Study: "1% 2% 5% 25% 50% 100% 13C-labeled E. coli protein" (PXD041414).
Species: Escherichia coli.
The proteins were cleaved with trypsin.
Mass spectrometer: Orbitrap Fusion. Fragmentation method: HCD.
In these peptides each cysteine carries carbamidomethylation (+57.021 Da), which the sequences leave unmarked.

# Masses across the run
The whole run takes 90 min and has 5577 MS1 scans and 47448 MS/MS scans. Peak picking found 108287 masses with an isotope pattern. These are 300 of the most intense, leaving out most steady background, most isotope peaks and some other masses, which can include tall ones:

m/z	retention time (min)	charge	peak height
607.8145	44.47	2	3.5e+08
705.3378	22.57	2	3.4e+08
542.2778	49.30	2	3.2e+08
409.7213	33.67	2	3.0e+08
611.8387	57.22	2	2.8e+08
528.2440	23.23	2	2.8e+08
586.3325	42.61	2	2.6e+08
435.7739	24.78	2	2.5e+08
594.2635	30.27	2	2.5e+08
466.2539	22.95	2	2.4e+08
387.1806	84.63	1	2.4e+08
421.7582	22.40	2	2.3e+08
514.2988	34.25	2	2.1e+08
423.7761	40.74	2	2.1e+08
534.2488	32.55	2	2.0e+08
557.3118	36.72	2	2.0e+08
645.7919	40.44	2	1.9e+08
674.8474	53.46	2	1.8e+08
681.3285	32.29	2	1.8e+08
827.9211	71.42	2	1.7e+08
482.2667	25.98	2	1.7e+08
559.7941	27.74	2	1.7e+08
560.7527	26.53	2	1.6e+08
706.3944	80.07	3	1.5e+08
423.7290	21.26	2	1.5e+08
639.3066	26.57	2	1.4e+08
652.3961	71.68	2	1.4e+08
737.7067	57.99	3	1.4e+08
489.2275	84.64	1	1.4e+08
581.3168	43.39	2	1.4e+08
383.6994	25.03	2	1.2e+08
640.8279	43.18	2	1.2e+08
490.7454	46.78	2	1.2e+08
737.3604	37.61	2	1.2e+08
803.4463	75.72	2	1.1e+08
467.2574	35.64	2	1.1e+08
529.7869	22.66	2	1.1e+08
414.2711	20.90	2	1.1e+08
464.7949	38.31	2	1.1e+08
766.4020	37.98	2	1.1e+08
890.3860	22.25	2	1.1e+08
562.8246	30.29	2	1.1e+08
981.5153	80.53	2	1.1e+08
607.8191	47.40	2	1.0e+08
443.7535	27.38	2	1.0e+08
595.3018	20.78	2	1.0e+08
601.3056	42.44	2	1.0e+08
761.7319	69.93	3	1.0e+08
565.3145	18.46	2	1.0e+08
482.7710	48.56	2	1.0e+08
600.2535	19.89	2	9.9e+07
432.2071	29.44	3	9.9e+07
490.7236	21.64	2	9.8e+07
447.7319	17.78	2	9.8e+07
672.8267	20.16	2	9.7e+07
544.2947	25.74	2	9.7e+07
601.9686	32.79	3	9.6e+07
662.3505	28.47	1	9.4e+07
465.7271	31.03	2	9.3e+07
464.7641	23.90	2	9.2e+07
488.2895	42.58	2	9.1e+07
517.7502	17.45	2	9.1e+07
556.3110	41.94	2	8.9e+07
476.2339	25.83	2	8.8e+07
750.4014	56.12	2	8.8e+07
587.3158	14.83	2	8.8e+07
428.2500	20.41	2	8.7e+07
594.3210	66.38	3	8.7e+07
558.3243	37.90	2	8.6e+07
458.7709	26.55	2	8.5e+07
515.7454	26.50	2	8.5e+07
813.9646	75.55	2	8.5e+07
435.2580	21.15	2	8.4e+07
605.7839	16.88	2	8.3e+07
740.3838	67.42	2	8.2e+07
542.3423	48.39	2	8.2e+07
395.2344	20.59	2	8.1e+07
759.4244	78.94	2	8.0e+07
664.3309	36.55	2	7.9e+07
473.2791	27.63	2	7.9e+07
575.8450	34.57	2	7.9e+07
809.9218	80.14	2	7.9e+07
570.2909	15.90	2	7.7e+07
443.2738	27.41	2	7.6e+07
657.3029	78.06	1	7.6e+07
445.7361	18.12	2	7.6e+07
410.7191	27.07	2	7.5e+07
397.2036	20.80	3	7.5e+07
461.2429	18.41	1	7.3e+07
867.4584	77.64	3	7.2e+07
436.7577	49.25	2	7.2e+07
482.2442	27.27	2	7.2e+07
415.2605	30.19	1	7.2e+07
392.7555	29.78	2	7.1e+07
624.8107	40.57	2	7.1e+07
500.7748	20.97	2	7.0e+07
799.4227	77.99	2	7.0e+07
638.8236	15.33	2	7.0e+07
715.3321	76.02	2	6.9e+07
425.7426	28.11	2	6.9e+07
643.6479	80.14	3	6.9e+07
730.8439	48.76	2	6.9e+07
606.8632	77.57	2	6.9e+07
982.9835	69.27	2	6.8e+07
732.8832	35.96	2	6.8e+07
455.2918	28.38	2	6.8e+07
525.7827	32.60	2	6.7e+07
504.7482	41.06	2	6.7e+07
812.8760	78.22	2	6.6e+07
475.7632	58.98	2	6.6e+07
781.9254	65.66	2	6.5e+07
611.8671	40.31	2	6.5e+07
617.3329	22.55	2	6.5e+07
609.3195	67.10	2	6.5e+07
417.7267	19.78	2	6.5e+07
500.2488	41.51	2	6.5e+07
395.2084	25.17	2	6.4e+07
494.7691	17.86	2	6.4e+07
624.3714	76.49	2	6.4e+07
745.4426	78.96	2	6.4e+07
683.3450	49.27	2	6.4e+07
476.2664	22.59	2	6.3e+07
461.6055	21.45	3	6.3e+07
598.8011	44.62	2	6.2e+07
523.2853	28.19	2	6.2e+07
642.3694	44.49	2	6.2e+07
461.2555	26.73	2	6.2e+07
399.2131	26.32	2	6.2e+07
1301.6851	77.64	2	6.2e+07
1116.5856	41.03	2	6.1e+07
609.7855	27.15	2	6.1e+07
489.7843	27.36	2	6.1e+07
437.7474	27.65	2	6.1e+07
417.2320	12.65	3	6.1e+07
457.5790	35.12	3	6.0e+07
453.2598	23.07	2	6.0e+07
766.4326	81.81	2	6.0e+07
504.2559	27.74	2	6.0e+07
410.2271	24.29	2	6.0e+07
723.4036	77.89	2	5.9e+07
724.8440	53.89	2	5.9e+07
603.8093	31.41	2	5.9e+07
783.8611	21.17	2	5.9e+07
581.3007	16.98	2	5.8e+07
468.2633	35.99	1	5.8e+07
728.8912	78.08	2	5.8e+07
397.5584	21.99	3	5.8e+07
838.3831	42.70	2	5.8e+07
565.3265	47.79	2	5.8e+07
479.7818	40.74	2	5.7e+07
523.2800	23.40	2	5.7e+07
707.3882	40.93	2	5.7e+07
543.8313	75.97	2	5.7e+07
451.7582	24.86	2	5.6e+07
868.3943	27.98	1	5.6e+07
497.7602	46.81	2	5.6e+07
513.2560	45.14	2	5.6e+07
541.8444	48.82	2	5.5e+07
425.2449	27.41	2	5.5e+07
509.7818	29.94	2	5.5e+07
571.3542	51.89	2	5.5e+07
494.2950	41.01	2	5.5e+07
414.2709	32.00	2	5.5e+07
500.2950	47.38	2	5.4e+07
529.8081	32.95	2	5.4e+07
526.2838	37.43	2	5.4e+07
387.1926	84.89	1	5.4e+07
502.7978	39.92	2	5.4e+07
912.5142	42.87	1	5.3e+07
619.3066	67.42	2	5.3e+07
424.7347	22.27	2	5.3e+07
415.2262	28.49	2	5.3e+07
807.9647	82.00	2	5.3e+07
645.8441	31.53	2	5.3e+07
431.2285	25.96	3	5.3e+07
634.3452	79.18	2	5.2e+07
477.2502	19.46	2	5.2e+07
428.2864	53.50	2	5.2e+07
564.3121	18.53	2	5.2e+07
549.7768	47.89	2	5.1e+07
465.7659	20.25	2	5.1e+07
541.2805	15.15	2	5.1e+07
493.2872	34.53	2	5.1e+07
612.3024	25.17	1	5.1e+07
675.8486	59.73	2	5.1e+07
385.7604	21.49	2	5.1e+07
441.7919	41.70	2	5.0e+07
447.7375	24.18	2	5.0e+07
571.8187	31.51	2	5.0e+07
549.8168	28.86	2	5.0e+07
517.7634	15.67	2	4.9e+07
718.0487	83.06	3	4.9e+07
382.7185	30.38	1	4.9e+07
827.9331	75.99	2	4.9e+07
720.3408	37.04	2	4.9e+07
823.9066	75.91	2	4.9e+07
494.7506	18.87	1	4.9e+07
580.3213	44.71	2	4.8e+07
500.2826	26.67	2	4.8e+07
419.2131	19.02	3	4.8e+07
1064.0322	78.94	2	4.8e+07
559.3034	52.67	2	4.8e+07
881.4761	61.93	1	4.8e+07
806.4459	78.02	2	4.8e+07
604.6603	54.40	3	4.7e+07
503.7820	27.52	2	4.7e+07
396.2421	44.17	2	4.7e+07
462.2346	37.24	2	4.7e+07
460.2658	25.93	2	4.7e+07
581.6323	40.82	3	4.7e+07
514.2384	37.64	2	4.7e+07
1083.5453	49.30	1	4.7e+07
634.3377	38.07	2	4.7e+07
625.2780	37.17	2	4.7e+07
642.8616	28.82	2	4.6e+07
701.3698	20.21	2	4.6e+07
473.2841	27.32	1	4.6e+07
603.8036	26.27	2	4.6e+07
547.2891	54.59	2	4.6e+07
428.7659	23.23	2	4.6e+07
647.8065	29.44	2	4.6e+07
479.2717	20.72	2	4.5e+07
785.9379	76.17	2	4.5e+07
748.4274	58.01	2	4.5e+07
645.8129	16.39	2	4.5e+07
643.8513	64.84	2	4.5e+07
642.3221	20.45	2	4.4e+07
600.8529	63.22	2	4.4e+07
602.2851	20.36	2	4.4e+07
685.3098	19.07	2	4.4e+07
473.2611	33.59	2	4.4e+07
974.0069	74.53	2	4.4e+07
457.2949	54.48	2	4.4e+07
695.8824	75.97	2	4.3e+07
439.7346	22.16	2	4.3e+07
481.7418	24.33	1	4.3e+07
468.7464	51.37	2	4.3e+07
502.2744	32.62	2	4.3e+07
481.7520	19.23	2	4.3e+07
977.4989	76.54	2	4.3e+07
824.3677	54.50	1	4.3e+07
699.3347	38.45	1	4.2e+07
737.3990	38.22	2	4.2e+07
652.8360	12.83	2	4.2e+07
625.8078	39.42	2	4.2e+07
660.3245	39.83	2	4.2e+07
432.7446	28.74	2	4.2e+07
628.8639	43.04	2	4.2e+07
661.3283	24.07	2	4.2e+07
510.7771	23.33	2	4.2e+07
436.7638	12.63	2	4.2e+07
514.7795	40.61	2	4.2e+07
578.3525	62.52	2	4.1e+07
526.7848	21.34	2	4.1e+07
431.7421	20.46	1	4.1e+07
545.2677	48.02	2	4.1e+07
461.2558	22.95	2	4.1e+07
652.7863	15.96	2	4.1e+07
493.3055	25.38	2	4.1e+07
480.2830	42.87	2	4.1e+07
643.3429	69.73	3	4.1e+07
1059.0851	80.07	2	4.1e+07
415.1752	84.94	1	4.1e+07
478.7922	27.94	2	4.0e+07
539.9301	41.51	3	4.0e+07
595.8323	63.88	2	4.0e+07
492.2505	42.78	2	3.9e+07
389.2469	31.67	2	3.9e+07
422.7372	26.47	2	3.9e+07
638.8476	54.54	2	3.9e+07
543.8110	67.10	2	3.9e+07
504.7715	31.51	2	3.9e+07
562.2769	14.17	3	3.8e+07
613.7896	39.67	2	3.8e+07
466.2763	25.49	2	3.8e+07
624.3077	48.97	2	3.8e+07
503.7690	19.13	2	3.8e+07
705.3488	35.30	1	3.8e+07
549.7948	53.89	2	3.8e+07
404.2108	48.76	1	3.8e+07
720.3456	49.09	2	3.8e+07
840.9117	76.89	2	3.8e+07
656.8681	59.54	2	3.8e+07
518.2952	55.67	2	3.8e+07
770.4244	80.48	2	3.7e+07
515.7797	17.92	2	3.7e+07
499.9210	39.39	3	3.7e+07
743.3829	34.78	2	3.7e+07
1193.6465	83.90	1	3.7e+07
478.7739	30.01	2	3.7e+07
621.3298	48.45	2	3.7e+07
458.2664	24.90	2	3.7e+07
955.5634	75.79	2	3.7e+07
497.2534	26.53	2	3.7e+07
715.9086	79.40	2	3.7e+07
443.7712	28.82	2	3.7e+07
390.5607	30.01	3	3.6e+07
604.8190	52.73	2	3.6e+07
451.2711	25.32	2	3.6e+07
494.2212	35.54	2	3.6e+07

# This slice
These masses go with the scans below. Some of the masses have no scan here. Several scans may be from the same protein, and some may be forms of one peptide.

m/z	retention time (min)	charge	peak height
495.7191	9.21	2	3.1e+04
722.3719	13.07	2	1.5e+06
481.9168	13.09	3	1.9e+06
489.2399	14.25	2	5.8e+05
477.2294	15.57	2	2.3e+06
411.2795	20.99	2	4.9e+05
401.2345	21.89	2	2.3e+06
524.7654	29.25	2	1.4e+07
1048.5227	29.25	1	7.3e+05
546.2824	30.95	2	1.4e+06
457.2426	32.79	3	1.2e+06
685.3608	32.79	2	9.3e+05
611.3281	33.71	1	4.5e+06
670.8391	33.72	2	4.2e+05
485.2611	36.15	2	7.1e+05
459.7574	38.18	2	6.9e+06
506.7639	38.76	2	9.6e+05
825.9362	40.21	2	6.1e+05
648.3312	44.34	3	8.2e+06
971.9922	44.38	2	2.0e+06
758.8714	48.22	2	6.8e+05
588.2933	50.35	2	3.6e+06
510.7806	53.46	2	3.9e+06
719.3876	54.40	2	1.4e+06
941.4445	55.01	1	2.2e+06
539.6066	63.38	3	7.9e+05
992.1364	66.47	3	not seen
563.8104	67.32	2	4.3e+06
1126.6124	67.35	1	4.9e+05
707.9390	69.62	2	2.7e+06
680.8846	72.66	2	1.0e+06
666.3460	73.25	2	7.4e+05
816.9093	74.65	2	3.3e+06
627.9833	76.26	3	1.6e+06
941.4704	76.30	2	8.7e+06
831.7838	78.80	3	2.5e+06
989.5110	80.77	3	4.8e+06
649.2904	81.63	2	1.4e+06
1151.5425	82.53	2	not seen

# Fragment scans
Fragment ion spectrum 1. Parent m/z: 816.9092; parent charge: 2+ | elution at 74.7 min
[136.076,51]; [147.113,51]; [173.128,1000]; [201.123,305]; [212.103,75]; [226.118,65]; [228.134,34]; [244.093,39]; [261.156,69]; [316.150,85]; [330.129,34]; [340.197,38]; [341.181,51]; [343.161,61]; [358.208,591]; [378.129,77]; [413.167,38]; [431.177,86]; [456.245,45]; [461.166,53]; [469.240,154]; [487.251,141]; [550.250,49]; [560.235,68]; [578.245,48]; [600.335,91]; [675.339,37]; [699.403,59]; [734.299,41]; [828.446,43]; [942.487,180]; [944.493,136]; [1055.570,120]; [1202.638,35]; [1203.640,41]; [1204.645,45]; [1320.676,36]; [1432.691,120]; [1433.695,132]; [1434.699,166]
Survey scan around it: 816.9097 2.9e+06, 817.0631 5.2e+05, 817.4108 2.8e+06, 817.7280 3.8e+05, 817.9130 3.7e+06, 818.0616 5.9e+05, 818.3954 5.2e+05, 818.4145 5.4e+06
Suggested sequence: TVDDFINEVIEPNK (prob. 0.99)
Source protein: Uncharacterized protein YggL (yggL, P38521)
Annotated peaks:
  147.113 y1
  261.156 y2
  358.208 y3
  487.251 y4
  600.335 y5
  699.403 y6
  828.446 y7
  942.487 y8
  1055.570 y9
  1202.638 y10
  1432.691 y12
  201.123 b2
  316.150 b3
  431.177 b4
  578.245 b5
  340.197 y3-H2O
  341.181 y3-NH3
  469.240 y4-H2O
  413.167 b4-H2O
  560.235 b5-H2O
  173.128 a2
  550.250 a5
  212.103 PN internal
  228.134 IN internal
  244.093 NE internal
  330.129 VDD internal
  343.161 NEV internal
  378.129 DDF internal
  456.245 INEV internal
  1203.640 y10 isotope
  1204.645 y10 2nd isotope
  1433.695 y12 isotope
  1434.699 y12 2nd isotope

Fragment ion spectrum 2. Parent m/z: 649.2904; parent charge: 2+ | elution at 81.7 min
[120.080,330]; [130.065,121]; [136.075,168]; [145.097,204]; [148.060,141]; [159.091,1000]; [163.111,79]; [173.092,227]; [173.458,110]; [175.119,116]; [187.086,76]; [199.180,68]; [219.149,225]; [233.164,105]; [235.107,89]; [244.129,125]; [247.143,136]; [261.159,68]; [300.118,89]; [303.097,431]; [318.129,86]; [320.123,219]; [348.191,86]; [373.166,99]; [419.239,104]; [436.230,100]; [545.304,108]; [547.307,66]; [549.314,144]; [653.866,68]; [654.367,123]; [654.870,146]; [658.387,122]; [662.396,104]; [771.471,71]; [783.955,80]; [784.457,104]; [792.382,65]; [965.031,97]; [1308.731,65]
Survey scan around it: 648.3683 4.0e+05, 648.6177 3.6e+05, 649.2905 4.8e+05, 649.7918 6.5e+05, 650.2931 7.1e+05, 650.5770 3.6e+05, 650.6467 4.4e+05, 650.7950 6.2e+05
Suggested sequence: TSELFDVWWD (prob. 0.90)
Source protein: Uncharacterized protein YggL (yggL, P38521)
Annotated peaks:
  320.123 y2
  318.129 b3
  792.382 b7
  300.118 b3-H2O
  120.080 F immonium
  159.091 W immonium

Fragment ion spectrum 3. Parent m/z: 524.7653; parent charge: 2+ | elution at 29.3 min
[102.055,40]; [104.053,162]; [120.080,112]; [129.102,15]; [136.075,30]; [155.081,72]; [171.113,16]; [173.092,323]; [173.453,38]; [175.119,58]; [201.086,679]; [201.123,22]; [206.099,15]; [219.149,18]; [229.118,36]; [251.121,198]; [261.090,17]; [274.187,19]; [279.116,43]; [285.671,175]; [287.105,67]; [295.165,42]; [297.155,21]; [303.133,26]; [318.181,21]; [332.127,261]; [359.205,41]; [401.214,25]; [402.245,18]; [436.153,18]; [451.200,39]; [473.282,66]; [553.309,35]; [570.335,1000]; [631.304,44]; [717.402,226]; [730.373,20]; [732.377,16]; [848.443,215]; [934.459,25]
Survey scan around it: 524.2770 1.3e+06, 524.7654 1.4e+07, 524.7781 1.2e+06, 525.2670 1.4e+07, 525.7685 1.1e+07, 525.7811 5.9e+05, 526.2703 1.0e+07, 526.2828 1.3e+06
Suggested sequence: AEMFPAQVR (prob. 0.99)
Source protein: Alpha-ketoglutarate permease (kgtP, P0AEX3)
Annotated peaks:
  175.119 y1
  274.187 y2
  402.245 y3
  473.282 y4
  570.335 y5
  285.671 y5^2
  717.402 y6
  359.205 y6^2
  848.443 y7
  201.086 b2
  332.127 b3
  553.309 y5-NH3
  173.092 a2
  251.121 MF-CO internal
  261.090 EM internal
  279.116 MF internal
  297.155 PAQ internal
  102.055 E immonium
  104.053 M immonium
  120.080 F immonium

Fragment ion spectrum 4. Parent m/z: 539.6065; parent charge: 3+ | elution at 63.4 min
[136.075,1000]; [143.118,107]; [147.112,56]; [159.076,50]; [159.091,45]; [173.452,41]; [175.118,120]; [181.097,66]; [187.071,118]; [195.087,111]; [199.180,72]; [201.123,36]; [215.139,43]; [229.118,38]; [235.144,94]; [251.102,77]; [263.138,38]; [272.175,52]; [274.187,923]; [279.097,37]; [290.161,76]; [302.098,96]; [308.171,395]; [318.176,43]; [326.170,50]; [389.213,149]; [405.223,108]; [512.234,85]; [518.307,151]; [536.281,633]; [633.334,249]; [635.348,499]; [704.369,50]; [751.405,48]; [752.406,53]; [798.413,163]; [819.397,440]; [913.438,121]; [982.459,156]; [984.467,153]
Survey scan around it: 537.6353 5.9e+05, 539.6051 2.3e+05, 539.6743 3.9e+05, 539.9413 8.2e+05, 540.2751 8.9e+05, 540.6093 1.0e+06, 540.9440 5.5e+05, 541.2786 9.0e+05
Suggested sequence: HGIPIDADYVFDVR (prob. 0.99)
Source protein: RNase adapter protein RapZ (rapZ, P0A896)
Annotated peaks:
  175.118 y1
  274.187 y2
  389.213 y3
  536.281 y4
  635.348 y5
  318.176 y5^2
  798.413 y6
  913.438 y7
  984.467 y8
  195.087 b2
  308.171 b3
  405.223 b4
  518.307 b5
  633.334 b6
  704.369 b7
  819.397 b8
  982.459 b9
  290.161 b3-H2O
  159.076 DA-CO internal
  187.071 DA internal
  201.123 ID-CO internal
  229.118 ID internal
  235.144 YV-CO internal
  251.102 DY-CO internal
  263.138 YV internal
  279.097 DY internal
  302.098 DAD internal
  326.170 PID internal
  512.234 PIDAD internal
  136.075 Y immonium

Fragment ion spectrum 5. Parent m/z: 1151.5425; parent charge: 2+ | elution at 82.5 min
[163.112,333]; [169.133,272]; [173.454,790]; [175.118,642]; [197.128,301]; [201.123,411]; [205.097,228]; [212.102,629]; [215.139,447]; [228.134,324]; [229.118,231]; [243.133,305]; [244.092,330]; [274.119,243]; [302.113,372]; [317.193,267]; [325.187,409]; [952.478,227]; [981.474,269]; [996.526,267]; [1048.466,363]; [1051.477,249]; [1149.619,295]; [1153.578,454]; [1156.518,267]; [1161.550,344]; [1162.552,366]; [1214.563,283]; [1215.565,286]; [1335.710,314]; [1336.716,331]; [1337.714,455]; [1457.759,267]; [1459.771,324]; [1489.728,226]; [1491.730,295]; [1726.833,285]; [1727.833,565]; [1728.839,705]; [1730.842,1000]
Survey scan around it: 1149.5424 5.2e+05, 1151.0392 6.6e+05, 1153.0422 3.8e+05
Suggested sequence: DWYTLMNTIINGSASEADAAR with an M+3 precursor (prob. 0.80)
Source protein: Stringent starvation protein A (sspA, P0ACA5), if the peptide is right
Annotated peaks:
  175.118 y1
  317.193 y3
  1048.466 y11
  1161.550 y12
  1489.728 y15
  302.113 b2
  274.119 a2
  1162.552 y12 isotope

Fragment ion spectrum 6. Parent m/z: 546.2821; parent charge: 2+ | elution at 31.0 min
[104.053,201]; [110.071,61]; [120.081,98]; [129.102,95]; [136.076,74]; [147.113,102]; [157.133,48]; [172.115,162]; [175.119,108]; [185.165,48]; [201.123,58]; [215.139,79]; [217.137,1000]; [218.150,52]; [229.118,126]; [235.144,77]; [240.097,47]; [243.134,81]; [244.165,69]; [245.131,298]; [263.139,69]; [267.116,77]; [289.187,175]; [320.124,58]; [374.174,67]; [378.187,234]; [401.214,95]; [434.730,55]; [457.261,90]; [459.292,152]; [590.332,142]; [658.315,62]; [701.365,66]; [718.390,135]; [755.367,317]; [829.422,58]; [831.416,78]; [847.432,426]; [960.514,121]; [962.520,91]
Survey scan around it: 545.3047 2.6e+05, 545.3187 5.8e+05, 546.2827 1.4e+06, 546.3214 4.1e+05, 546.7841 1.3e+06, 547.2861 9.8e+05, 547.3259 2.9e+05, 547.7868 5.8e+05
Suggested sequence: MLEQMGIAAK (prob. 0.99)
Source protein: Gamma-glutamyl phosphate reductase (proA, P07004)
Annotated peaks:
  147.113 y1
  218.150 y2
  289.187 y3
  459.292 y5
  590.332 y6
  718.390 y7
  847.432 y8
  960.514 y9
  245.131 b2
  374.174 b3
  129.102 y1-H2O
  201.123 y2-NH3
  701.365 y7-NH3
  829.422 y8-H2O
  217.137 a2
  215.139 LE-CO internal
  243.134 LE internal
  104.053 M immonium

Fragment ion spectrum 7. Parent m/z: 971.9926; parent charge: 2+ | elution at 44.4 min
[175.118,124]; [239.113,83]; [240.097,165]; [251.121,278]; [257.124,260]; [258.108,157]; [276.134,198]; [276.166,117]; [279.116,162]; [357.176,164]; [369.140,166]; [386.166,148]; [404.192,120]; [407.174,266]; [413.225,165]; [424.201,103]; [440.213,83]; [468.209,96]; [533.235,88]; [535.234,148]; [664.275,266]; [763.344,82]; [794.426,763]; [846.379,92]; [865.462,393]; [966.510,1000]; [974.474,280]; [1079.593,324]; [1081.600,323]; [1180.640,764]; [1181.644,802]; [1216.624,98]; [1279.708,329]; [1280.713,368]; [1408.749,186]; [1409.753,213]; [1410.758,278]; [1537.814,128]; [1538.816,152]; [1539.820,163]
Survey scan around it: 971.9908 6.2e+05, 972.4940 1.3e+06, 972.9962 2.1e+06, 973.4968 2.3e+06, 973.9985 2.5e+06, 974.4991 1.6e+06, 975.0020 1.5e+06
Suggested sequence: MFQQEVTITAPNGLHTR (prob. 0.99)
Source protein: Phosphocarrier protein HPr (ptsH, P0AA06)
Annotated peaks:
  175.118 y1
  276.166 y2
  413.225 y3
  794.426 y7
  865.462 y8
  966.510 y9
  1079.593 y10
  1180.640 y11
  1279.708 y12
  1408.749 y13
  279.116 b2
  407.174 b3
  535.234 b4
  664.275 b5
  763.344 b6
  846.379 b7-H2O
  251.121 a2
  239.113 HT internal
  240.097 QE-H2O internal
  257.124 QQ internal
  258.108 QE internal
  276.134 FQ internal
  357.176 QEV internal
  386.166 QQE internal
  404.192 FQQ internal
  533.235 FQQE internal
  1181.644 y11 isotope
  1280.713 y12 isotope
  1409.753 y13 isotope
  1410.758 y13 2nd isotope

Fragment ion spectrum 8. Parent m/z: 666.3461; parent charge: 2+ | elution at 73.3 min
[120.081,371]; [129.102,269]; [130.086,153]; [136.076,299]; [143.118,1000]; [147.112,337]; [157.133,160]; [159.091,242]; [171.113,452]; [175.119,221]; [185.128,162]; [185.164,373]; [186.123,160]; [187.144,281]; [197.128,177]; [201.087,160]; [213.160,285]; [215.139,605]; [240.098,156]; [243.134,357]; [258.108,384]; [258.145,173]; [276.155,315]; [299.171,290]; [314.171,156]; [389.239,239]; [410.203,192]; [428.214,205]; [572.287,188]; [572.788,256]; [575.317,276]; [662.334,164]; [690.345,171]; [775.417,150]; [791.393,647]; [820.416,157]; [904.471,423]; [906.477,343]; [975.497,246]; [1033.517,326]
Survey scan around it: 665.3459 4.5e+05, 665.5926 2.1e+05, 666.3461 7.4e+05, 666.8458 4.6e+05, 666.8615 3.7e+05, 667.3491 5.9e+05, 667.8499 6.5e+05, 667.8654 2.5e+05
Suggested sequence: GLQEITDWIEK (prob. 0.99)
Source protein: Esterase FrsA (frsA, P04335)
Annotated peaks:
  147.112 y1
  276.155 y2
  389.239 y3
  575.317 y4
  690.345 y5
  791.393 y6
  904.471 y7
  1033.517 y8
  171.113 b2
  299.171 b3
  428.214 b4
  129.102 y1-H2O
  130.086 y1-NH3
  258.145 y2-H2O
  572.287 y9-H2O^2
  410.203 b4-H2O
  143.118 a2
  187.144 IT-CO internal
  197.128 IT-H2O internal
  215.139 IT internal
  240.098 QE-H2O internal
  243.134 EI internal
  258.108 QE internal
  159.091 W immonium
  572.788 y9-H2O^2 isotope

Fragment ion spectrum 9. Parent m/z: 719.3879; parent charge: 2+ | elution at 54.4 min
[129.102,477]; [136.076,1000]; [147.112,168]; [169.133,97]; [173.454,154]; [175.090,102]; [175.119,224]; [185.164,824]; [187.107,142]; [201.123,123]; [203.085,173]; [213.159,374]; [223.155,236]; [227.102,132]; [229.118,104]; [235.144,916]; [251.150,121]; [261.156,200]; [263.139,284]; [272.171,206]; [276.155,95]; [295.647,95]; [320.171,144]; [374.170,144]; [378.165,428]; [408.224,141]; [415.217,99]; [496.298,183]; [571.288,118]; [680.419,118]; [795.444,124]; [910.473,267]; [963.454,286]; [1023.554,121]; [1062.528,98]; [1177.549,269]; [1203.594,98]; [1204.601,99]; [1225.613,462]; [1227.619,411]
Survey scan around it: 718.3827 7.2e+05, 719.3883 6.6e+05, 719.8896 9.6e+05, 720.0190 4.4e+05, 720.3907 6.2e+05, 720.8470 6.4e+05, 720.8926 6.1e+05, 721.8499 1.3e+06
Suggested sequence: IVSDLDDAIAHIR (prob. 0.99)
Source protein: Gamma-glutamyl phosphate reductase (proA, P07004)
Annotated peaks:
  175.119 y1
  496.298 y4
  680.419 y6
  795.444 y7
  910.473 y8
  1023.554 y9
  1225.613 y11
  213.159 b2
  415.217 b4
  185.164 a2
Probably co-isolated: YVDVGATYYFNK, 2+, precursor 720.35. Ions: y1 147.112, y2 261.156, b2 263.139, b3 378.165, y3 408.224, y4 571.288, y8 963.454, y9 1062.528, y10 1177.549

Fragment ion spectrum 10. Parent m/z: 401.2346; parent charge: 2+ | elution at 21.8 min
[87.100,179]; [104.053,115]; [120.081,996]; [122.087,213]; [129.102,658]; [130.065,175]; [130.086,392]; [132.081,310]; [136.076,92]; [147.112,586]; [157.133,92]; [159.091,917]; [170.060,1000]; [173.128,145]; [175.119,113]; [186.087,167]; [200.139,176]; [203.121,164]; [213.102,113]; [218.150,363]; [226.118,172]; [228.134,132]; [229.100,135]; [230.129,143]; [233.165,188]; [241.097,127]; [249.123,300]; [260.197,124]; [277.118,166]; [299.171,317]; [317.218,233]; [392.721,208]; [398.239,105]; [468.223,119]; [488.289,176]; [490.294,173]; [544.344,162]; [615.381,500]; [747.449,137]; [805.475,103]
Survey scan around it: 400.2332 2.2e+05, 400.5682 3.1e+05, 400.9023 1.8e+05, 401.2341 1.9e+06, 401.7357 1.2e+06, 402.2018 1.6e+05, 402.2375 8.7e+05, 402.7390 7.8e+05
Suggested sequence: WANIVAK (prob. 0.99)
Source protein: Probable transcriptional regulatory protein YeeN (yeeN, Q8X8V5)
Annotated peaks:
  147.112 y1
  218.150 y2
  317.218 y3
  544.344 y5
  615.381 y6
  129.102 y1-H2O
  130.086 y1-NH3
  200.139 y2-H2O
  468.223 b4-NH3
  230.129 a2
  392.721 precursor-NH3^2
  299.171 ANI internal
  398.239 ANIV internal
  159.091 W immonium

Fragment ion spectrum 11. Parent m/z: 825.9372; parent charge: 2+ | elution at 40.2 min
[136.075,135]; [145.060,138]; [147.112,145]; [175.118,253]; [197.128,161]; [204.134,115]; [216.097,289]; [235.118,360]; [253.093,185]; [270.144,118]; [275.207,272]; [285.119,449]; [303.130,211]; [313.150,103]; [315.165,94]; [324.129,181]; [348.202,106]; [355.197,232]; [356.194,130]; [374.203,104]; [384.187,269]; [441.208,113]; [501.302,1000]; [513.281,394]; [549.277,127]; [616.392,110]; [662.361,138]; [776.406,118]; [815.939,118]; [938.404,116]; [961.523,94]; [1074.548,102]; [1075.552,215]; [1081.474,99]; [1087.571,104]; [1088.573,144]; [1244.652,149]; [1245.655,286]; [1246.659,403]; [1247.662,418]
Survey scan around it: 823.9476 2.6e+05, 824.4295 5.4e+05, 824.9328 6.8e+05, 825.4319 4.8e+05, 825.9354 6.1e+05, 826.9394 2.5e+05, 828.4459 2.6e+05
Suggested sequence: VPVEHTLDAVNIADR with an M+2 precursor (prob. 0.35)
Source protein: Protease 3 (ptrA, Q8X6M8), if the peptide is right
Annotated peaks:
  175.118 y1
  1087.571 y10
  197.128 b2
  815.939 precursor-H2O^2
  1088.573 y10 isotope

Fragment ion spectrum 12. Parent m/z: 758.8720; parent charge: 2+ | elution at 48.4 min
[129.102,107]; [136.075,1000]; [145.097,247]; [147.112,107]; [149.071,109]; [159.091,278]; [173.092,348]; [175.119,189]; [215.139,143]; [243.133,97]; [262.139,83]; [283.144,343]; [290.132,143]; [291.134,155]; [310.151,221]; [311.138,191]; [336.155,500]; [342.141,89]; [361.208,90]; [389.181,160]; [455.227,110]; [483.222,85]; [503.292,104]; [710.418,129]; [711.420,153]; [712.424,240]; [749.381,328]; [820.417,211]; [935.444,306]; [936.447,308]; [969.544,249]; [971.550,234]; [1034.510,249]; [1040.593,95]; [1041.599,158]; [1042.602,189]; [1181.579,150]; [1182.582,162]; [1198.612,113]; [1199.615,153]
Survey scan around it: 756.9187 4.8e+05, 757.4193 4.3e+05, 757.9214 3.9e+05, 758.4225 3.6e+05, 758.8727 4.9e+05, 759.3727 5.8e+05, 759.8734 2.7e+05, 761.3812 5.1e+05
Suggested sequence: TAYFVDAPYQVDK (prob. 0.99)
Source protein: Protease 3 (ptrA, Q8X6M8)
Annotated peaks:
  147.112 y1
  262.139 y2
  361.208 y3
  749.381 y6
  820.417 y7
  935.444 y8
  1034.510 y9
  1181.579 y10
  173.092 b2
  336.155 b3
  483.222 b4
  129.102 y1-H2O
  145.097 a2
  455.227 a4
  283.144 YF-CO internal
  311.138 YF internal
  389.181 PYQ internal
  136.075 Y immonium
  936.447 y8 isotope
  1182.582 y10 isotope

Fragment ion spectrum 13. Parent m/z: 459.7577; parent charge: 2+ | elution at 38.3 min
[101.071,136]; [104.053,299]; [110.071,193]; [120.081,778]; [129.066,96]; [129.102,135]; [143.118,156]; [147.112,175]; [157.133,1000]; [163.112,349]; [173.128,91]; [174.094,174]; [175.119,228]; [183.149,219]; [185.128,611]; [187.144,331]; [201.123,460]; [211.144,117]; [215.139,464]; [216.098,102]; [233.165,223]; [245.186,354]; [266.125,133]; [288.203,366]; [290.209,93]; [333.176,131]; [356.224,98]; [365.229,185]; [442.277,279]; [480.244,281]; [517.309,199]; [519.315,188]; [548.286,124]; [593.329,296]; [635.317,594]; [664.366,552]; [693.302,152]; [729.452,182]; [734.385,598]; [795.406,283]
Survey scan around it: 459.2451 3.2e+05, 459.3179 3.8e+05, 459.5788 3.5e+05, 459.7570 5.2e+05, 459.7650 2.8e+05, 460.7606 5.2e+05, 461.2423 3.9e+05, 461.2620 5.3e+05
Suggested sequence: ALVSEMLR (prob. 0.99)
Source protein: Gamma-glutamyl phosphate reductase (proA, P07004)
Annotated peaks:
  175.119 y1
  288.203 y2
  548.286 y4
  635.317 y5
  734.385 y6
  185.128 b2
  157.133 a2
  104.053 M immonium

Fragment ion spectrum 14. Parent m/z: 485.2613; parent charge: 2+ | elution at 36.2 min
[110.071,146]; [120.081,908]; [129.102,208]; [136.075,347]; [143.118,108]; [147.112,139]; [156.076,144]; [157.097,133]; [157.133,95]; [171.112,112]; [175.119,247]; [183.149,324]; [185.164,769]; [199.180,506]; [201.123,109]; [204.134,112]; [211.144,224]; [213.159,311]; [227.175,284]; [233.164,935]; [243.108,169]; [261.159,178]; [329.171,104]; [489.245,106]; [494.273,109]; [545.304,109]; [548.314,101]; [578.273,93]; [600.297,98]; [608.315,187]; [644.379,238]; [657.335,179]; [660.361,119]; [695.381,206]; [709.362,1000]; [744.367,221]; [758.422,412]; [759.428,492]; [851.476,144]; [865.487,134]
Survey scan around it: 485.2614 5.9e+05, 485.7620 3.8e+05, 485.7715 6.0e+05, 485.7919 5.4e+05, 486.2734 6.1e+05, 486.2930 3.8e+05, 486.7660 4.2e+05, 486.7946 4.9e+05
Suggested sequence: FITNAFTR (prob. 0.99)
Source protein: Bis(5'-nucleosyl)-tetraphosphatase, symmetrical (apaH, Q8XA15)
Annotated peaks:
  175.119 y1
  494.273 y4
  608.315 y5
  709.362 y6
  261.159 b2
  233.164 a2
  120.081 F immonium

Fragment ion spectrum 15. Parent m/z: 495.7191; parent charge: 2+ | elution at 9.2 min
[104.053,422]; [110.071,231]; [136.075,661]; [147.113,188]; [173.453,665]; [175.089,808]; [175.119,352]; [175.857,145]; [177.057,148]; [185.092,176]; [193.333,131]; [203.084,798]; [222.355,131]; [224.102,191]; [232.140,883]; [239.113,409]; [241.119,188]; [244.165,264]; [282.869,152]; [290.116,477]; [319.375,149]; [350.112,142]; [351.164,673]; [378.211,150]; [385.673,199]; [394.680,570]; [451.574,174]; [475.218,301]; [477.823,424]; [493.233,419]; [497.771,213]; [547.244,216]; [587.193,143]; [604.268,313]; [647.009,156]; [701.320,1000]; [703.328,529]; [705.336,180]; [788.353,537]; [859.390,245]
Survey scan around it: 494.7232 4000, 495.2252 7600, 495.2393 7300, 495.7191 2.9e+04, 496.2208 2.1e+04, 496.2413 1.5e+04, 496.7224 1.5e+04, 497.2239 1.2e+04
Suggested sequence: MASPGQEDR (prob. 0.99)
Source protein: 3-mercaptopyruvate sulfurtransferase (sseA, P31142)
Annotated peaks:
  175.119 y1
  547.244 y4
  604.268 y5
  701.320 y6
  351.164 y6^2
  788.353 y7
  394.680 y7^2
  859.390 y8
  203.084 b2
  290.116 b3
  385.673 y7-H2O^2
  175.089 a2
  185.092 SP internal
  104.053 M immonium

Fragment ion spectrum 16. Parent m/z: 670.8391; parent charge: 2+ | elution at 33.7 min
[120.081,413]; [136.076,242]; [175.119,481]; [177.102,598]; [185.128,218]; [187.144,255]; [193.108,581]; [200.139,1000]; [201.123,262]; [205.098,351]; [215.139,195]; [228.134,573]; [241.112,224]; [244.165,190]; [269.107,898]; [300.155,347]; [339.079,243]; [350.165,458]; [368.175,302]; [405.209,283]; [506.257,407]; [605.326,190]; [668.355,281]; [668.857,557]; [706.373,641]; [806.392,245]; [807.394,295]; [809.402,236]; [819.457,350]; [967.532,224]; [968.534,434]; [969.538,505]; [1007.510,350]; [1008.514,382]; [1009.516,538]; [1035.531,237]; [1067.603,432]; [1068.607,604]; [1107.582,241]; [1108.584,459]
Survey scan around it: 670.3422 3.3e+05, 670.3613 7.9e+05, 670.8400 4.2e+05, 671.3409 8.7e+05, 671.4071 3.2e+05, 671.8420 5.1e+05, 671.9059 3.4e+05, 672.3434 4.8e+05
Suggested sequence: GFTSEITVTSNGK (prob. 0.99)
Source protein: Phosphocarrier protein HPr (ptsH, P0AA06)
Annotated peaks:
  405.209 y4
  506.257 y5
  605.326 y6
  706.373 y7
  819.457 y8
  1035.531 y10
  205.098 b2
  177.102 a2
  120.081 F immonium

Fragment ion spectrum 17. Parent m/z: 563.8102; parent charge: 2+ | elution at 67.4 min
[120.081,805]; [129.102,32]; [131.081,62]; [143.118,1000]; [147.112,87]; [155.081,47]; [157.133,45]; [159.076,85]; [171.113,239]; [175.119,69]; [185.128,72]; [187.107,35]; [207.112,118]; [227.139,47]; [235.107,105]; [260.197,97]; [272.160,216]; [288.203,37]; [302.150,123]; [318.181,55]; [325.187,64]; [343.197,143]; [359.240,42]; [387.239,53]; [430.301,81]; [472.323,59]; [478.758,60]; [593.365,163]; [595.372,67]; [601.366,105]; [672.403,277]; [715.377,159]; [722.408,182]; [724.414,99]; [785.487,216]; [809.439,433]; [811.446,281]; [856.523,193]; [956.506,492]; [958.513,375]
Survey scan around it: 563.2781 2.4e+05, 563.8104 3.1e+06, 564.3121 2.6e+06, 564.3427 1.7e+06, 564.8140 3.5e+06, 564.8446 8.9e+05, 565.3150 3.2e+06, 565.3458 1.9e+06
Suggested sequence: GIFSEYGLLK (prob. 0.99)
Source protein: Adenylosuccinate lyase (purB, P0AB89)
Annotated peaks:
  147.112 y1
  260.197 y2
  430.301 y4
  593.365 y5
  722.408 y6
  809.439 y7
  956.506 y8
  478.758 y8^2
  171.113 b2
  318.181 b3
  129.102 y1-H2O
  143.118 a2
  207.112 FS-CO internal
  235.107 FS internal
  120.081 F immonium

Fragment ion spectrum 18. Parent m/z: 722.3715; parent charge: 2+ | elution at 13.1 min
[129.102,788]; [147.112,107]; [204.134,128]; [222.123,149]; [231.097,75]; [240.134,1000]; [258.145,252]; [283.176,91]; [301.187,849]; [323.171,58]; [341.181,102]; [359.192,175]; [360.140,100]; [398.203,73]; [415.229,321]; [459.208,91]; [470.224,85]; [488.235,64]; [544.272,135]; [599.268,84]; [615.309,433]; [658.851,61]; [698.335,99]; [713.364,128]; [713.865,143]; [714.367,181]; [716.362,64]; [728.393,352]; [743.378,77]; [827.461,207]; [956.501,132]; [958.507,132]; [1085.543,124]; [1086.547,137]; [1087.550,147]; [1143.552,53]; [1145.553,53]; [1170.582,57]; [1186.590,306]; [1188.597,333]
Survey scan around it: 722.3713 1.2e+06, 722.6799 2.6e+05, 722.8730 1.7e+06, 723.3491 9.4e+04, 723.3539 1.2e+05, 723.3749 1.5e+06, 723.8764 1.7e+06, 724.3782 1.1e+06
Suggested sequence: EKTEEVIAENPGK (prob. 0.99)
Source protein: 6-phosphogluconate dehydrogenase, decarboxylating (gnd, P00350)
Annotated peaks:
  147.112 y1
  204.134 y2
  301.187 y3
  415.229 y4
  544.272 y5
  615.309 y6
  728.393 y7
  827.461 y8
  956.501 y9
  1085.543 y10
  1186.590 y11
  258.145 b2
  359.192 b3
  488.235 b4
  1143.552 b10
  129.102 y1-H2O
  283.176 y3-H2O
  398.203 y4-NH3
  240.134 b2-H2O
  341.181 b3-H2O
  470.224 b4-H2O
  599.268 b5-H2O
  698.335 b6-H2O
  713.364 precursor-H2O^2
  231.097 TE internal
  360.140 TEE internal
  459.208 TEEV internal
  713.865 precursor-H2O^2 isotope
  714.367 precursor-H2O^2 2nd isotope
  1086.547 y10 isotope
  1087.550 y10 2nd isotope

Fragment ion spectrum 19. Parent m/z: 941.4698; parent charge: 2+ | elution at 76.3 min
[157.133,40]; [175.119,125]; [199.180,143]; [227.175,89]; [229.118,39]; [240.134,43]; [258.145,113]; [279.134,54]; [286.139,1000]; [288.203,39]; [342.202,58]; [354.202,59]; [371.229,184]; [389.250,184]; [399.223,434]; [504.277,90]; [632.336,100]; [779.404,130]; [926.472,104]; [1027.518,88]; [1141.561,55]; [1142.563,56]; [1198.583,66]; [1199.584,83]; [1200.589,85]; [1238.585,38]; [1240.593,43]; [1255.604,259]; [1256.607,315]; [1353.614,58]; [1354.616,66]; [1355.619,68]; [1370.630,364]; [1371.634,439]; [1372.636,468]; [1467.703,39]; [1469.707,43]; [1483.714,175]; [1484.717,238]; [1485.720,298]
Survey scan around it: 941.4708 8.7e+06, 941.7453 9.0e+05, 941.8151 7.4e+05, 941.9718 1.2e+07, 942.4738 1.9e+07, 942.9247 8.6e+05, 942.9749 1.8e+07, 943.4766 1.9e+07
Suggested sequence: GDIIIDGGNTFFQDTIR (prob. 0.99)
Source protein: 6-phosphogluconate dehydrogenase, decarboxylating (gnd, P00350)
Annotated peaks:
  175.119 y1
  288.203 y2
  389.250 y3
  504.277 y4
  632.336 y5
  779.404 y6
  926.472 y7
  1027.518 y8
  1141.561 y9
  1198.583 y10
  1255.604 y11
  1370.630 y12
  1483.714 y13
  286.139 b3
  399.223 b4
  1238.585 y11-NH3
  1353.614 y12-NH3
  258.145 a3
  371.229 a4
  199.180 II-CO internal
  227.175 II internal
  229.118 DI internal
  342.202 DII internal
  1142.563 y9 isotope
  1199.584 y10 isotope
  1200.589 y10 2nd isotope
  1256.607 y11 isotope
  1354.616 y12-NH3 isotope
  1355.619 y12-NH3 2nd isotope
  1371.634 y12 isotope
  1372.636 y12 2nd isotope
  1484.717 y13 isotope
  1485.720 y13 2nd isotope

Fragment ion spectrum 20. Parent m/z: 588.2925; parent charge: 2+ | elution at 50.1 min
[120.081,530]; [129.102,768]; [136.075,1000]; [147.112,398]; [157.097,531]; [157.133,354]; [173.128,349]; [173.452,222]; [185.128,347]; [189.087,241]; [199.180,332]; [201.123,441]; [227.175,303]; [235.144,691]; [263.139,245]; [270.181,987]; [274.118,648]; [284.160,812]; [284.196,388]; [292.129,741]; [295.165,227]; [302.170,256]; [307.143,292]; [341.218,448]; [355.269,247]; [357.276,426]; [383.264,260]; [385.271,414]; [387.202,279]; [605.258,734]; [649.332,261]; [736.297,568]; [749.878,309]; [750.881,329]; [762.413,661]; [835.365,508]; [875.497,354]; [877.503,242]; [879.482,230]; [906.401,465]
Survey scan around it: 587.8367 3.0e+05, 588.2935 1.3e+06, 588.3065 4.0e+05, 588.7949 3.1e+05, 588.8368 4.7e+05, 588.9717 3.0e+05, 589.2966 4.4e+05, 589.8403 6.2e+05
Suggested sequence: GVLAVMPDMDK (prob. 0.99)
Source protein: Polyribonucleotide nucleotidyltransferase (pnp, Q8X9M3)
Annotated peaks:
  147.112 y1
  605.258 y5
  736.297 y6
  835.365 y7
  906.401 y8
  157.097 b2
  270.181 b3
  341.218 b4
  129.102 a2
  284.196 VLA internal
  383.264 VLAV internal

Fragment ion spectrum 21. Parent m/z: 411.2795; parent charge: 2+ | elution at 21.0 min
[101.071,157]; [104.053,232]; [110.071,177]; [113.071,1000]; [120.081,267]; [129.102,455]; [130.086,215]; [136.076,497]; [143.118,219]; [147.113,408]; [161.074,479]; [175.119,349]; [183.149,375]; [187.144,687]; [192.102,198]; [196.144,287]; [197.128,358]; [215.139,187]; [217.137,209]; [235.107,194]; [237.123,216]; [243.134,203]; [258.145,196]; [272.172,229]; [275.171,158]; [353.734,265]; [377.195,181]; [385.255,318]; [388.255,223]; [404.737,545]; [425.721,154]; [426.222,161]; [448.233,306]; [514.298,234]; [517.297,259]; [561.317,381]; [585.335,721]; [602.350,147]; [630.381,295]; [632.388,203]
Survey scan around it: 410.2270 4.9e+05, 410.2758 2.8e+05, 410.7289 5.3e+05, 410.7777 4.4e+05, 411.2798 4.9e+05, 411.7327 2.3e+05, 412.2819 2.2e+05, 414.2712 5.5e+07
Suggested sequence: unknown

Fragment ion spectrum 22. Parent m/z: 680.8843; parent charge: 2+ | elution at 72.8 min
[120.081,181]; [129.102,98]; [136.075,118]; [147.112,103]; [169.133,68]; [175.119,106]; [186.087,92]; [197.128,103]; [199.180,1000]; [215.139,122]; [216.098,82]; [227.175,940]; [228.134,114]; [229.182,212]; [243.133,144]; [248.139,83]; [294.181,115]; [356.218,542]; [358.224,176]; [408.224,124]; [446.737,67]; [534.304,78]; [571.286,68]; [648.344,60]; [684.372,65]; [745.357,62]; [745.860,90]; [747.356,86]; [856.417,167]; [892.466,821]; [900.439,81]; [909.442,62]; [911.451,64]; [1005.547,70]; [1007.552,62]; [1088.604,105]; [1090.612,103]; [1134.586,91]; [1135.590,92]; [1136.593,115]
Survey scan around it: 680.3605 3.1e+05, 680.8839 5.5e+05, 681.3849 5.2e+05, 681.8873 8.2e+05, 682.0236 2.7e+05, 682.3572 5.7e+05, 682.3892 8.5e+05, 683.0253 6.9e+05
Suggested sequence: LLEIPFNPVYR (prob. 0.99)
Source protein: Esterase FrsA (frsA, P04335)
Annotated peaks:
  175.119 y1
  534.304 y4
  648.344 y5
  892.466 y7
  446.737 y7^2
  1005.547 y8
  1134.586 y9
  227.175 b2
  356.218 b3
  199.180 a2
  169.133 PV-CO internal
  197.128 PV internal
  215.139 LE-CO internal
  243.133 LE internal
  120.081 F immonium
  136.075 Y immonium
  1135.590 y9 isotope
  1136.593 y9 2nd isotope

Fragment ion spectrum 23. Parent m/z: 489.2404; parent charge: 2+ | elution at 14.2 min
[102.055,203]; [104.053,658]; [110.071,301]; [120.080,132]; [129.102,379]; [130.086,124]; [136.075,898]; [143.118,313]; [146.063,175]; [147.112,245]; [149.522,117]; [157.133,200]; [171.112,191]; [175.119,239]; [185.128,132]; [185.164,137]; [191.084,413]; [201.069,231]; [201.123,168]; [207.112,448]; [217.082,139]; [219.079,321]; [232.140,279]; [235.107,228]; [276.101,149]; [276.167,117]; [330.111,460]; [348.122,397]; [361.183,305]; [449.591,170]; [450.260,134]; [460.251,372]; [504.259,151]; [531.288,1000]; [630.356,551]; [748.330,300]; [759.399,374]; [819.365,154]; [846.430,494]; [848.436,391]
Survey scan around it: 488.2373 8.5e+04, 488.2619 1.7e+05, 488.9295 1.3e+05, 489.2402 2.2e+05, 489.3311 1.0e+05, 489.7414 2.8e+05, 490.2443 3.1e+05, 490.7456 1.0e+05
Suggested sequence: MSEVAVEGR (prob. 0.99)
Source protein: Alpha-ketoglutarate permease (kgtP, P0AEX3)
Annotated peaks:
  175.119 y1
  232.140 y2
  361.183 y3
  460.251 y4
  531.288 y5
  630.356 y6
  759.399 y7
  846.430 y8
  219.079 b2
  348.122 b3
  201.069 b2-H2O
  330.111 b3-H2O
  191.084 a2
  143.118 VA-CO internal
  171.112 VA internal
  217.082 SE internal
  102.055 E immonium
  104.053 M immonium

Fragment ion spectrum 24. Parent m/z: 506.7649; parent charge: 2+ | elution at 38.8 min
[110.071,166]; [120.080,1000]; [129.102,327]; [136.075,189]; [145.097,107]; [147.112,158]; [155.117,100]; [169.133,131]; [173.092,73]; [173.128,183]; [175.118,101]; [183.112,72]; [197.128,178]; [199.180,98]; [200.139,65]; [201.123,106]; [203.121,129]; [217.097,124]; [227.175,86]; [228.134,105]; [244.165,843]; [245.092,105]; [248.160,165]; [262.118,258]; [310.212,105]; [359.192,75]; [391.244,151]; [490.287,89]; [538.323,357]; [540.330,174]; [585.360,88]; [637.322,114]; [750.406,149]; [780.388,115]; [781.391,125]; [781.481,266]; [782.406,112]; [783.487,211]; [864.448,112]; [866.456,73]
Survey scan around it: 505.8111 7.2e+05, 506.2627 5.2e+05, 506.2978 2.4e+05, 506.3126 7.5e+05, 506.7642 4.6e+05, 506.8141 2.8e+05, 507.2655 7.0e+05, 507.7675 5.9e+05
Suggested sequence: unknown

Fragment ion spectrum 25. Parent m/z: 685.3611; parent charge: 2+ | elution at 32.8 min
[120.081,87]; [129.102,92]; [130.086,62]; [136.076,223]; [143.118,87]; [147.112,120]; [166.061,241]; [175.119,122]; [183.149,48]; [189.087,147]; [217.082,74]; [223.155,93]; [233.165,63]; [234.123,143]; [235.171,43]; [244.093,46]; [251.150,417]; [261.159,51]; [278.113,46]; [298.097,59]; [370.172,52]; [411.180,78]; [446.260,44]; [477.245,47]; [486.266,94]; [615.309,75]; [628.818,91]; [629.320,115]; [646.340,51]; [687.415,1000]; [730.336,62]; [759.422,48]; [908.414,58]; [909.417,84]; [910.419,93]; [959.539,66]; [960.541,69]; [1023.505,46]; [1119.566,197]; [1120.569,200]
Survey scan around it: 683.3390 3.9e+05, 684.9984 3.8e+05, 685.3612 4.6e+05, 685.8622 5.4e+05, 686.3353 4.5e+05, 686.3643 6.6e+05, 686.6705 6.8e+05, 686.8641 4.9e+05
Suggested sequence: IHCSILAEDAIK (prob. 0.99)
Source protein: Iron-sulfur cluster assembly scaffold protein IscU (iscU, P0ACD6)
Annotated peaks:
  147.112 y1
  446.260 y4
  646.340 y6
  759.422 y7
  959.539 y9
  1119.566 y10
  628.818 y11^2
  251.150 b2
  411.180 b3
  129.102 y1-H2O
  130.086 y1-NH3
  223.155 a2
  629.320 y11^2 isotope
  960.541 y9 isotope
  1120.569 y10 isotope

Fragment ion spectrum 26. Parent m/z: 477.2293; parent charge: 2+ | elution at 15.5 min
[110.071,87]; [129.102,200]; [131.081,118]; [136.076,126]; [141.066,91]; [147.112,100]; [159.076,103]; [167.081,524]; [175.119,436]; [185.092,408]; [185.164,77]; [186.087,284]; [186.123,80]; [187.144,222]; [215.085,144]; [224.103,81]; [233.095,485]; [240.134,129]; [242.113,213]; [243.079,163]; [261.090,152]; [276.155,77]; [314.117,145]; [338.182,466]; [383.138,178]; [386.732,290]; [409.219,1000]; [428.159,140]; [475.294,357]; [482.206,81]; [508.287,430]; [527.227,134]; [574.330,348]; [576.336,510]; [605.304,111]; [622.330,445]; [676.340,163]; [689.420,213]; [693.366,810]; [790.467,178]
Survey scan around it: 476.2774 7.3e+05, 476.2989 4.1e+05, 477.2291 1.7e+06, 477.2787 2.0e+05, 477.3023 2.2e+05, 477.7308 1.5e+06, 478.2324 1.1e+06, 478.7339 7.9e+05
Suggested sequence: EMANVAYR (prob. 0.99)
Source protein: Adenylosuccinate lyase (purB, P0AB89)
Annotated peaks:
  175.119 y1
  338.182 y2
  409.219 y3
  508.287 y4
  622.330 y5
  693.366 y6
  261.090 b2
  605.304 y5-NH3
  676.340 y6-NH3
  243.079 b2-H2O
  314.117 b3-H2O
  428.159 b4-H2O
  527.227 b5-H2O
  233.095 a2
  186.087 AN internal
  136.076 Y immonium

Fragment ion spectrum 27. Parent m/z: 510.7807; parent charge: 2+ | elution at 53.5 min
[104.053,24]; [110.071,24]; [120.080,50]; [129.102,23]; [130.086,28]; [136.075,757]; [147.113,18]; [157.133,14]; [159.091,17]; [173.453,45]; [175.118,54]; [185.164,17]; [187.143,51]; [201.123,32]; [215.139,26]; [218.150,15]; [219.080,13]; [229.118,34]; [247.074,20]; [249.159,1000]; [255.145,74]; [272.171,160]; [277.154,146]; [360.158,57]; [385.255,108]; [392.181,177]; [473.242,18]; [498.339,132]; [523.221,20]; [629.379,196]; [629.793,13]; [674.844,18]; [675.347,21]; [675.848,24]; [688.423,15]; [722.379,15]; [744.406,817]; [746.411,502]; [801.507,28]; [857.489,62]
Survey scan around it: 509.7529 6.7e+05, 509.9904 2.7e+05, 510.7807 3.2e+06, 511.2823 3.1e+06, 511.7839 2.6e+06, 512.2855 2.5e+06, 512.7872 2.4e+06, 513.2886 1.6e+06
Suggested sequence: YIDMLIPR (prob. 0.99)
Source protein: Gamma-glutamyl phosphate reductase (proA, P07004)
Annotated peaks:
  175.118 y1
  272.171 y2
  385.255 y3
  498.339 y4
  629.379 y5
  744.406 y6
  857.489 y7
  277.154 b2
  392.181 b3
  523.221 b4
  255.145 y2-NH3
  249.159 a2
  201.123 ID-CO internal
  219.080 DM-CO internal
  229.118 ID internal
  247.074 DM internal
  360.158 IDM internal
  473.242 IDML internal
  104.053 M immonium
  136.075 Y immonium

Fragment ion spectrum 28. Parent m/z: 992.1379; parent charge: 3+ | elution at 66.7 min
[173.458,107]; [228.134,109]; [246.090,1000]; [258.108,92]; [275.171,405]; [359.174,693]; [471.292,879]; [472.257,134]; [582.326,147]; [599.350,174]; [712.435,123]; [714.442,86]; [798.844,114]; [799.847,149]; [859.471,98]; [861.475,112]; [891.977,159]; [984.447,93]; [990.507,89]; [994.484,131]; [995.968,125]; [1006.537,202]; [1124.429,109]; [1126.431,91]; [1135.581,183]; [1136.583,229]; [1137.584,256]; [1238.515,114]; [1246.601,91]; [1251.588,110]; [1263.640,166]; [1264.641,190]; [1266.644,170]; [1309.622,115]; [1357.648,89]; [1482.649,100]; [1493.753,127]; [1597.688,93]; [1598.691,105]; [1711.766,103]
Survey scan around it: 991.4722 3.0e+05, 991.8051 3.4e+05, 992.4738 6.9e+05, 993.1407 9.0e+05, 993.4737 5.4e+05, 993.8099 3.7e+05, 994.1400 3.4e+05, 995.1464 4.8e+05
Suggested sequence: no peptide assigned

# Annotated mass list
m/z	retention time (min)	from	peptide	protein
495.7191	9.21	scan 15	MASPGQEDR	sseA
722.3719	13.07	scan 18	EKTEEVIAENPGK	gnd
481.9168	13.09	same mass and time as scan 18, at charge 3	EKTEEVIAENPGK	gnd
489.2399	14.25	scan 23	MSEVAVEGR	kgtP
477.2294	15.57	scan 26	EMANVAYR	purB
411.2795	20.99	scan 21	not assigned	-
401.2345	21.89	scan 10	WANIVAK	yeeN
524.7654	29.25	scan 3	AEMFPAQVR	kgtP
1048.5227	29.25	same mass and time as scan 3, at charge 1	AEMFPAQVR	kgtP
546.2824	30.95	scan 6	MLEQMGIAAK	proA
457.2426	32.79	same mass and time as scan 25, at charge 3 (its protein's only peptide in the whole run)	IHCSILAEDAIK	iscU (rests on one peptide)
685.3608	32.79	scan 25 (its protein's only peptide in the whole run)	IHCSILAEDAIK	iscU (rests on one peptide)
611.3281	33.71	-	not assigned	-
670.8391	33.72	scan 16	GFTSEITVTSNGK	ptsH
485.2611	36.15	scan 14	FITNAFTR	apaH
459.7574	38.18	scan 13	ALVSEMLR	proA
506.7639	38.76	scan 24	not assigned	-
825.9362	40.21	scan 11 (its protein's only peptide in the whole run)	VPVEHTLDAVNIADR with an M+2 precursor (only a guess)	ptrA, if the peptide is right (rests on one peptide)
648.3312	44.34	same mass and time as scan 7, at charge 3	MFQQEVTITAPNGLHTR	ptsH
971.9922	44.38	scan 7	MFQQEVTITAPNGLHTR	ptsH
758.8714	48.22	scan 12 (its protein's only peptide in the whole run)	TAYFVDAPYQVDK	ptrA (rests on one peptide)
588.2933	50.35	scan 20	GVLAVMPDMDK	pnp
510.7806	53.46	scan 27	YIDMLIPR	proA
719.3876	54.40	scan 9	IVSDLDDAIAHIR	proA
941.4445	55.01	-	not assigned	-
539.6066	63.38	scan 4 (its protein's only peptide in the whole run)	HGIPIDADYVFDVR	rapZ (rests on one peptide)
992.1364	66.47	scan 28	not assigned	-
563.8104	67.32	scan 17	GIFSEYGLLK	purB
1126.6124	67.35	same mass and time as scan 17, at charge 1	GIFSEYGLLK	purB
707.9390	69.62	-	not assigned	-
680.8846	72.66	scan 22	LLEIPFNPVYR	frsA
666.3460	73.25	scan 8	GLQEITDWIEK	frsA
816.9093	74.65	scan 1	TVDDFINEVIEPNK	yggL
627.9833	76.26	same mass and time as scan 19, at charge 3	GDIIIDGGNTFFQDTIR	gnd
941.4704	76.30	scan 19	GDIIIDGGNTFFQDTIR	gnd
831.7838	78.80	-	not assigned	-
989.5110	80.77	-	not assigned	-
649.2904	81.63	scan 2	TSELFDVWWD	yggL
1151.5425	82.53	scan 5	DWYTLMNTIINGSASEADAAR with an M+3 precursor (uncertain)	sspA, if the peptide is right

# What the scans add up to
- Scans 1 and 2: 2 peptides of Uncharacterized protein YggL (yggL, P38521). These scans cover residues 41-54 and 99-108 of its 108 residues.
- Scans 3 and 23: 2 peptides of Alpha-ketoglutarate permease (kgtP, P0AEX3). These scans cover residues 149-157 and 362-370 of its 432 residues.
- Scans 6, 9, 13 and 27: 4 peptides of Gamma-glutamyl phosphate reductase (proA, P07004). These scans cover residues 1-10, 182-189, 193-200 and 322-334 of its 417 residues.
- Scans 7 and 16: 2 peptides of Phosphocarrier protein HPr (ptsH, P0AA06). These scans cover residues 1-17 and 28-40 of its 85 residues.
- Scans 8 and 22: 2 peptides of Esterase FrsA (frsA, P04335). These scans cover residues 386-396 and 401-411 of its 414 residues.
- Scans 17 and 26: 2 peptides of Adenylosuccinate lyase (purB, P0AB89). These scans cover residues 25-34 and 183-190 of its 456 residues.
- Scans 18 and 19: 2 peptides of 6-phosphogluconate dehydrogenase, decarboxylating (gnd, P00350). These scans cover residues 37-49 and 94-110 of its 468 residues.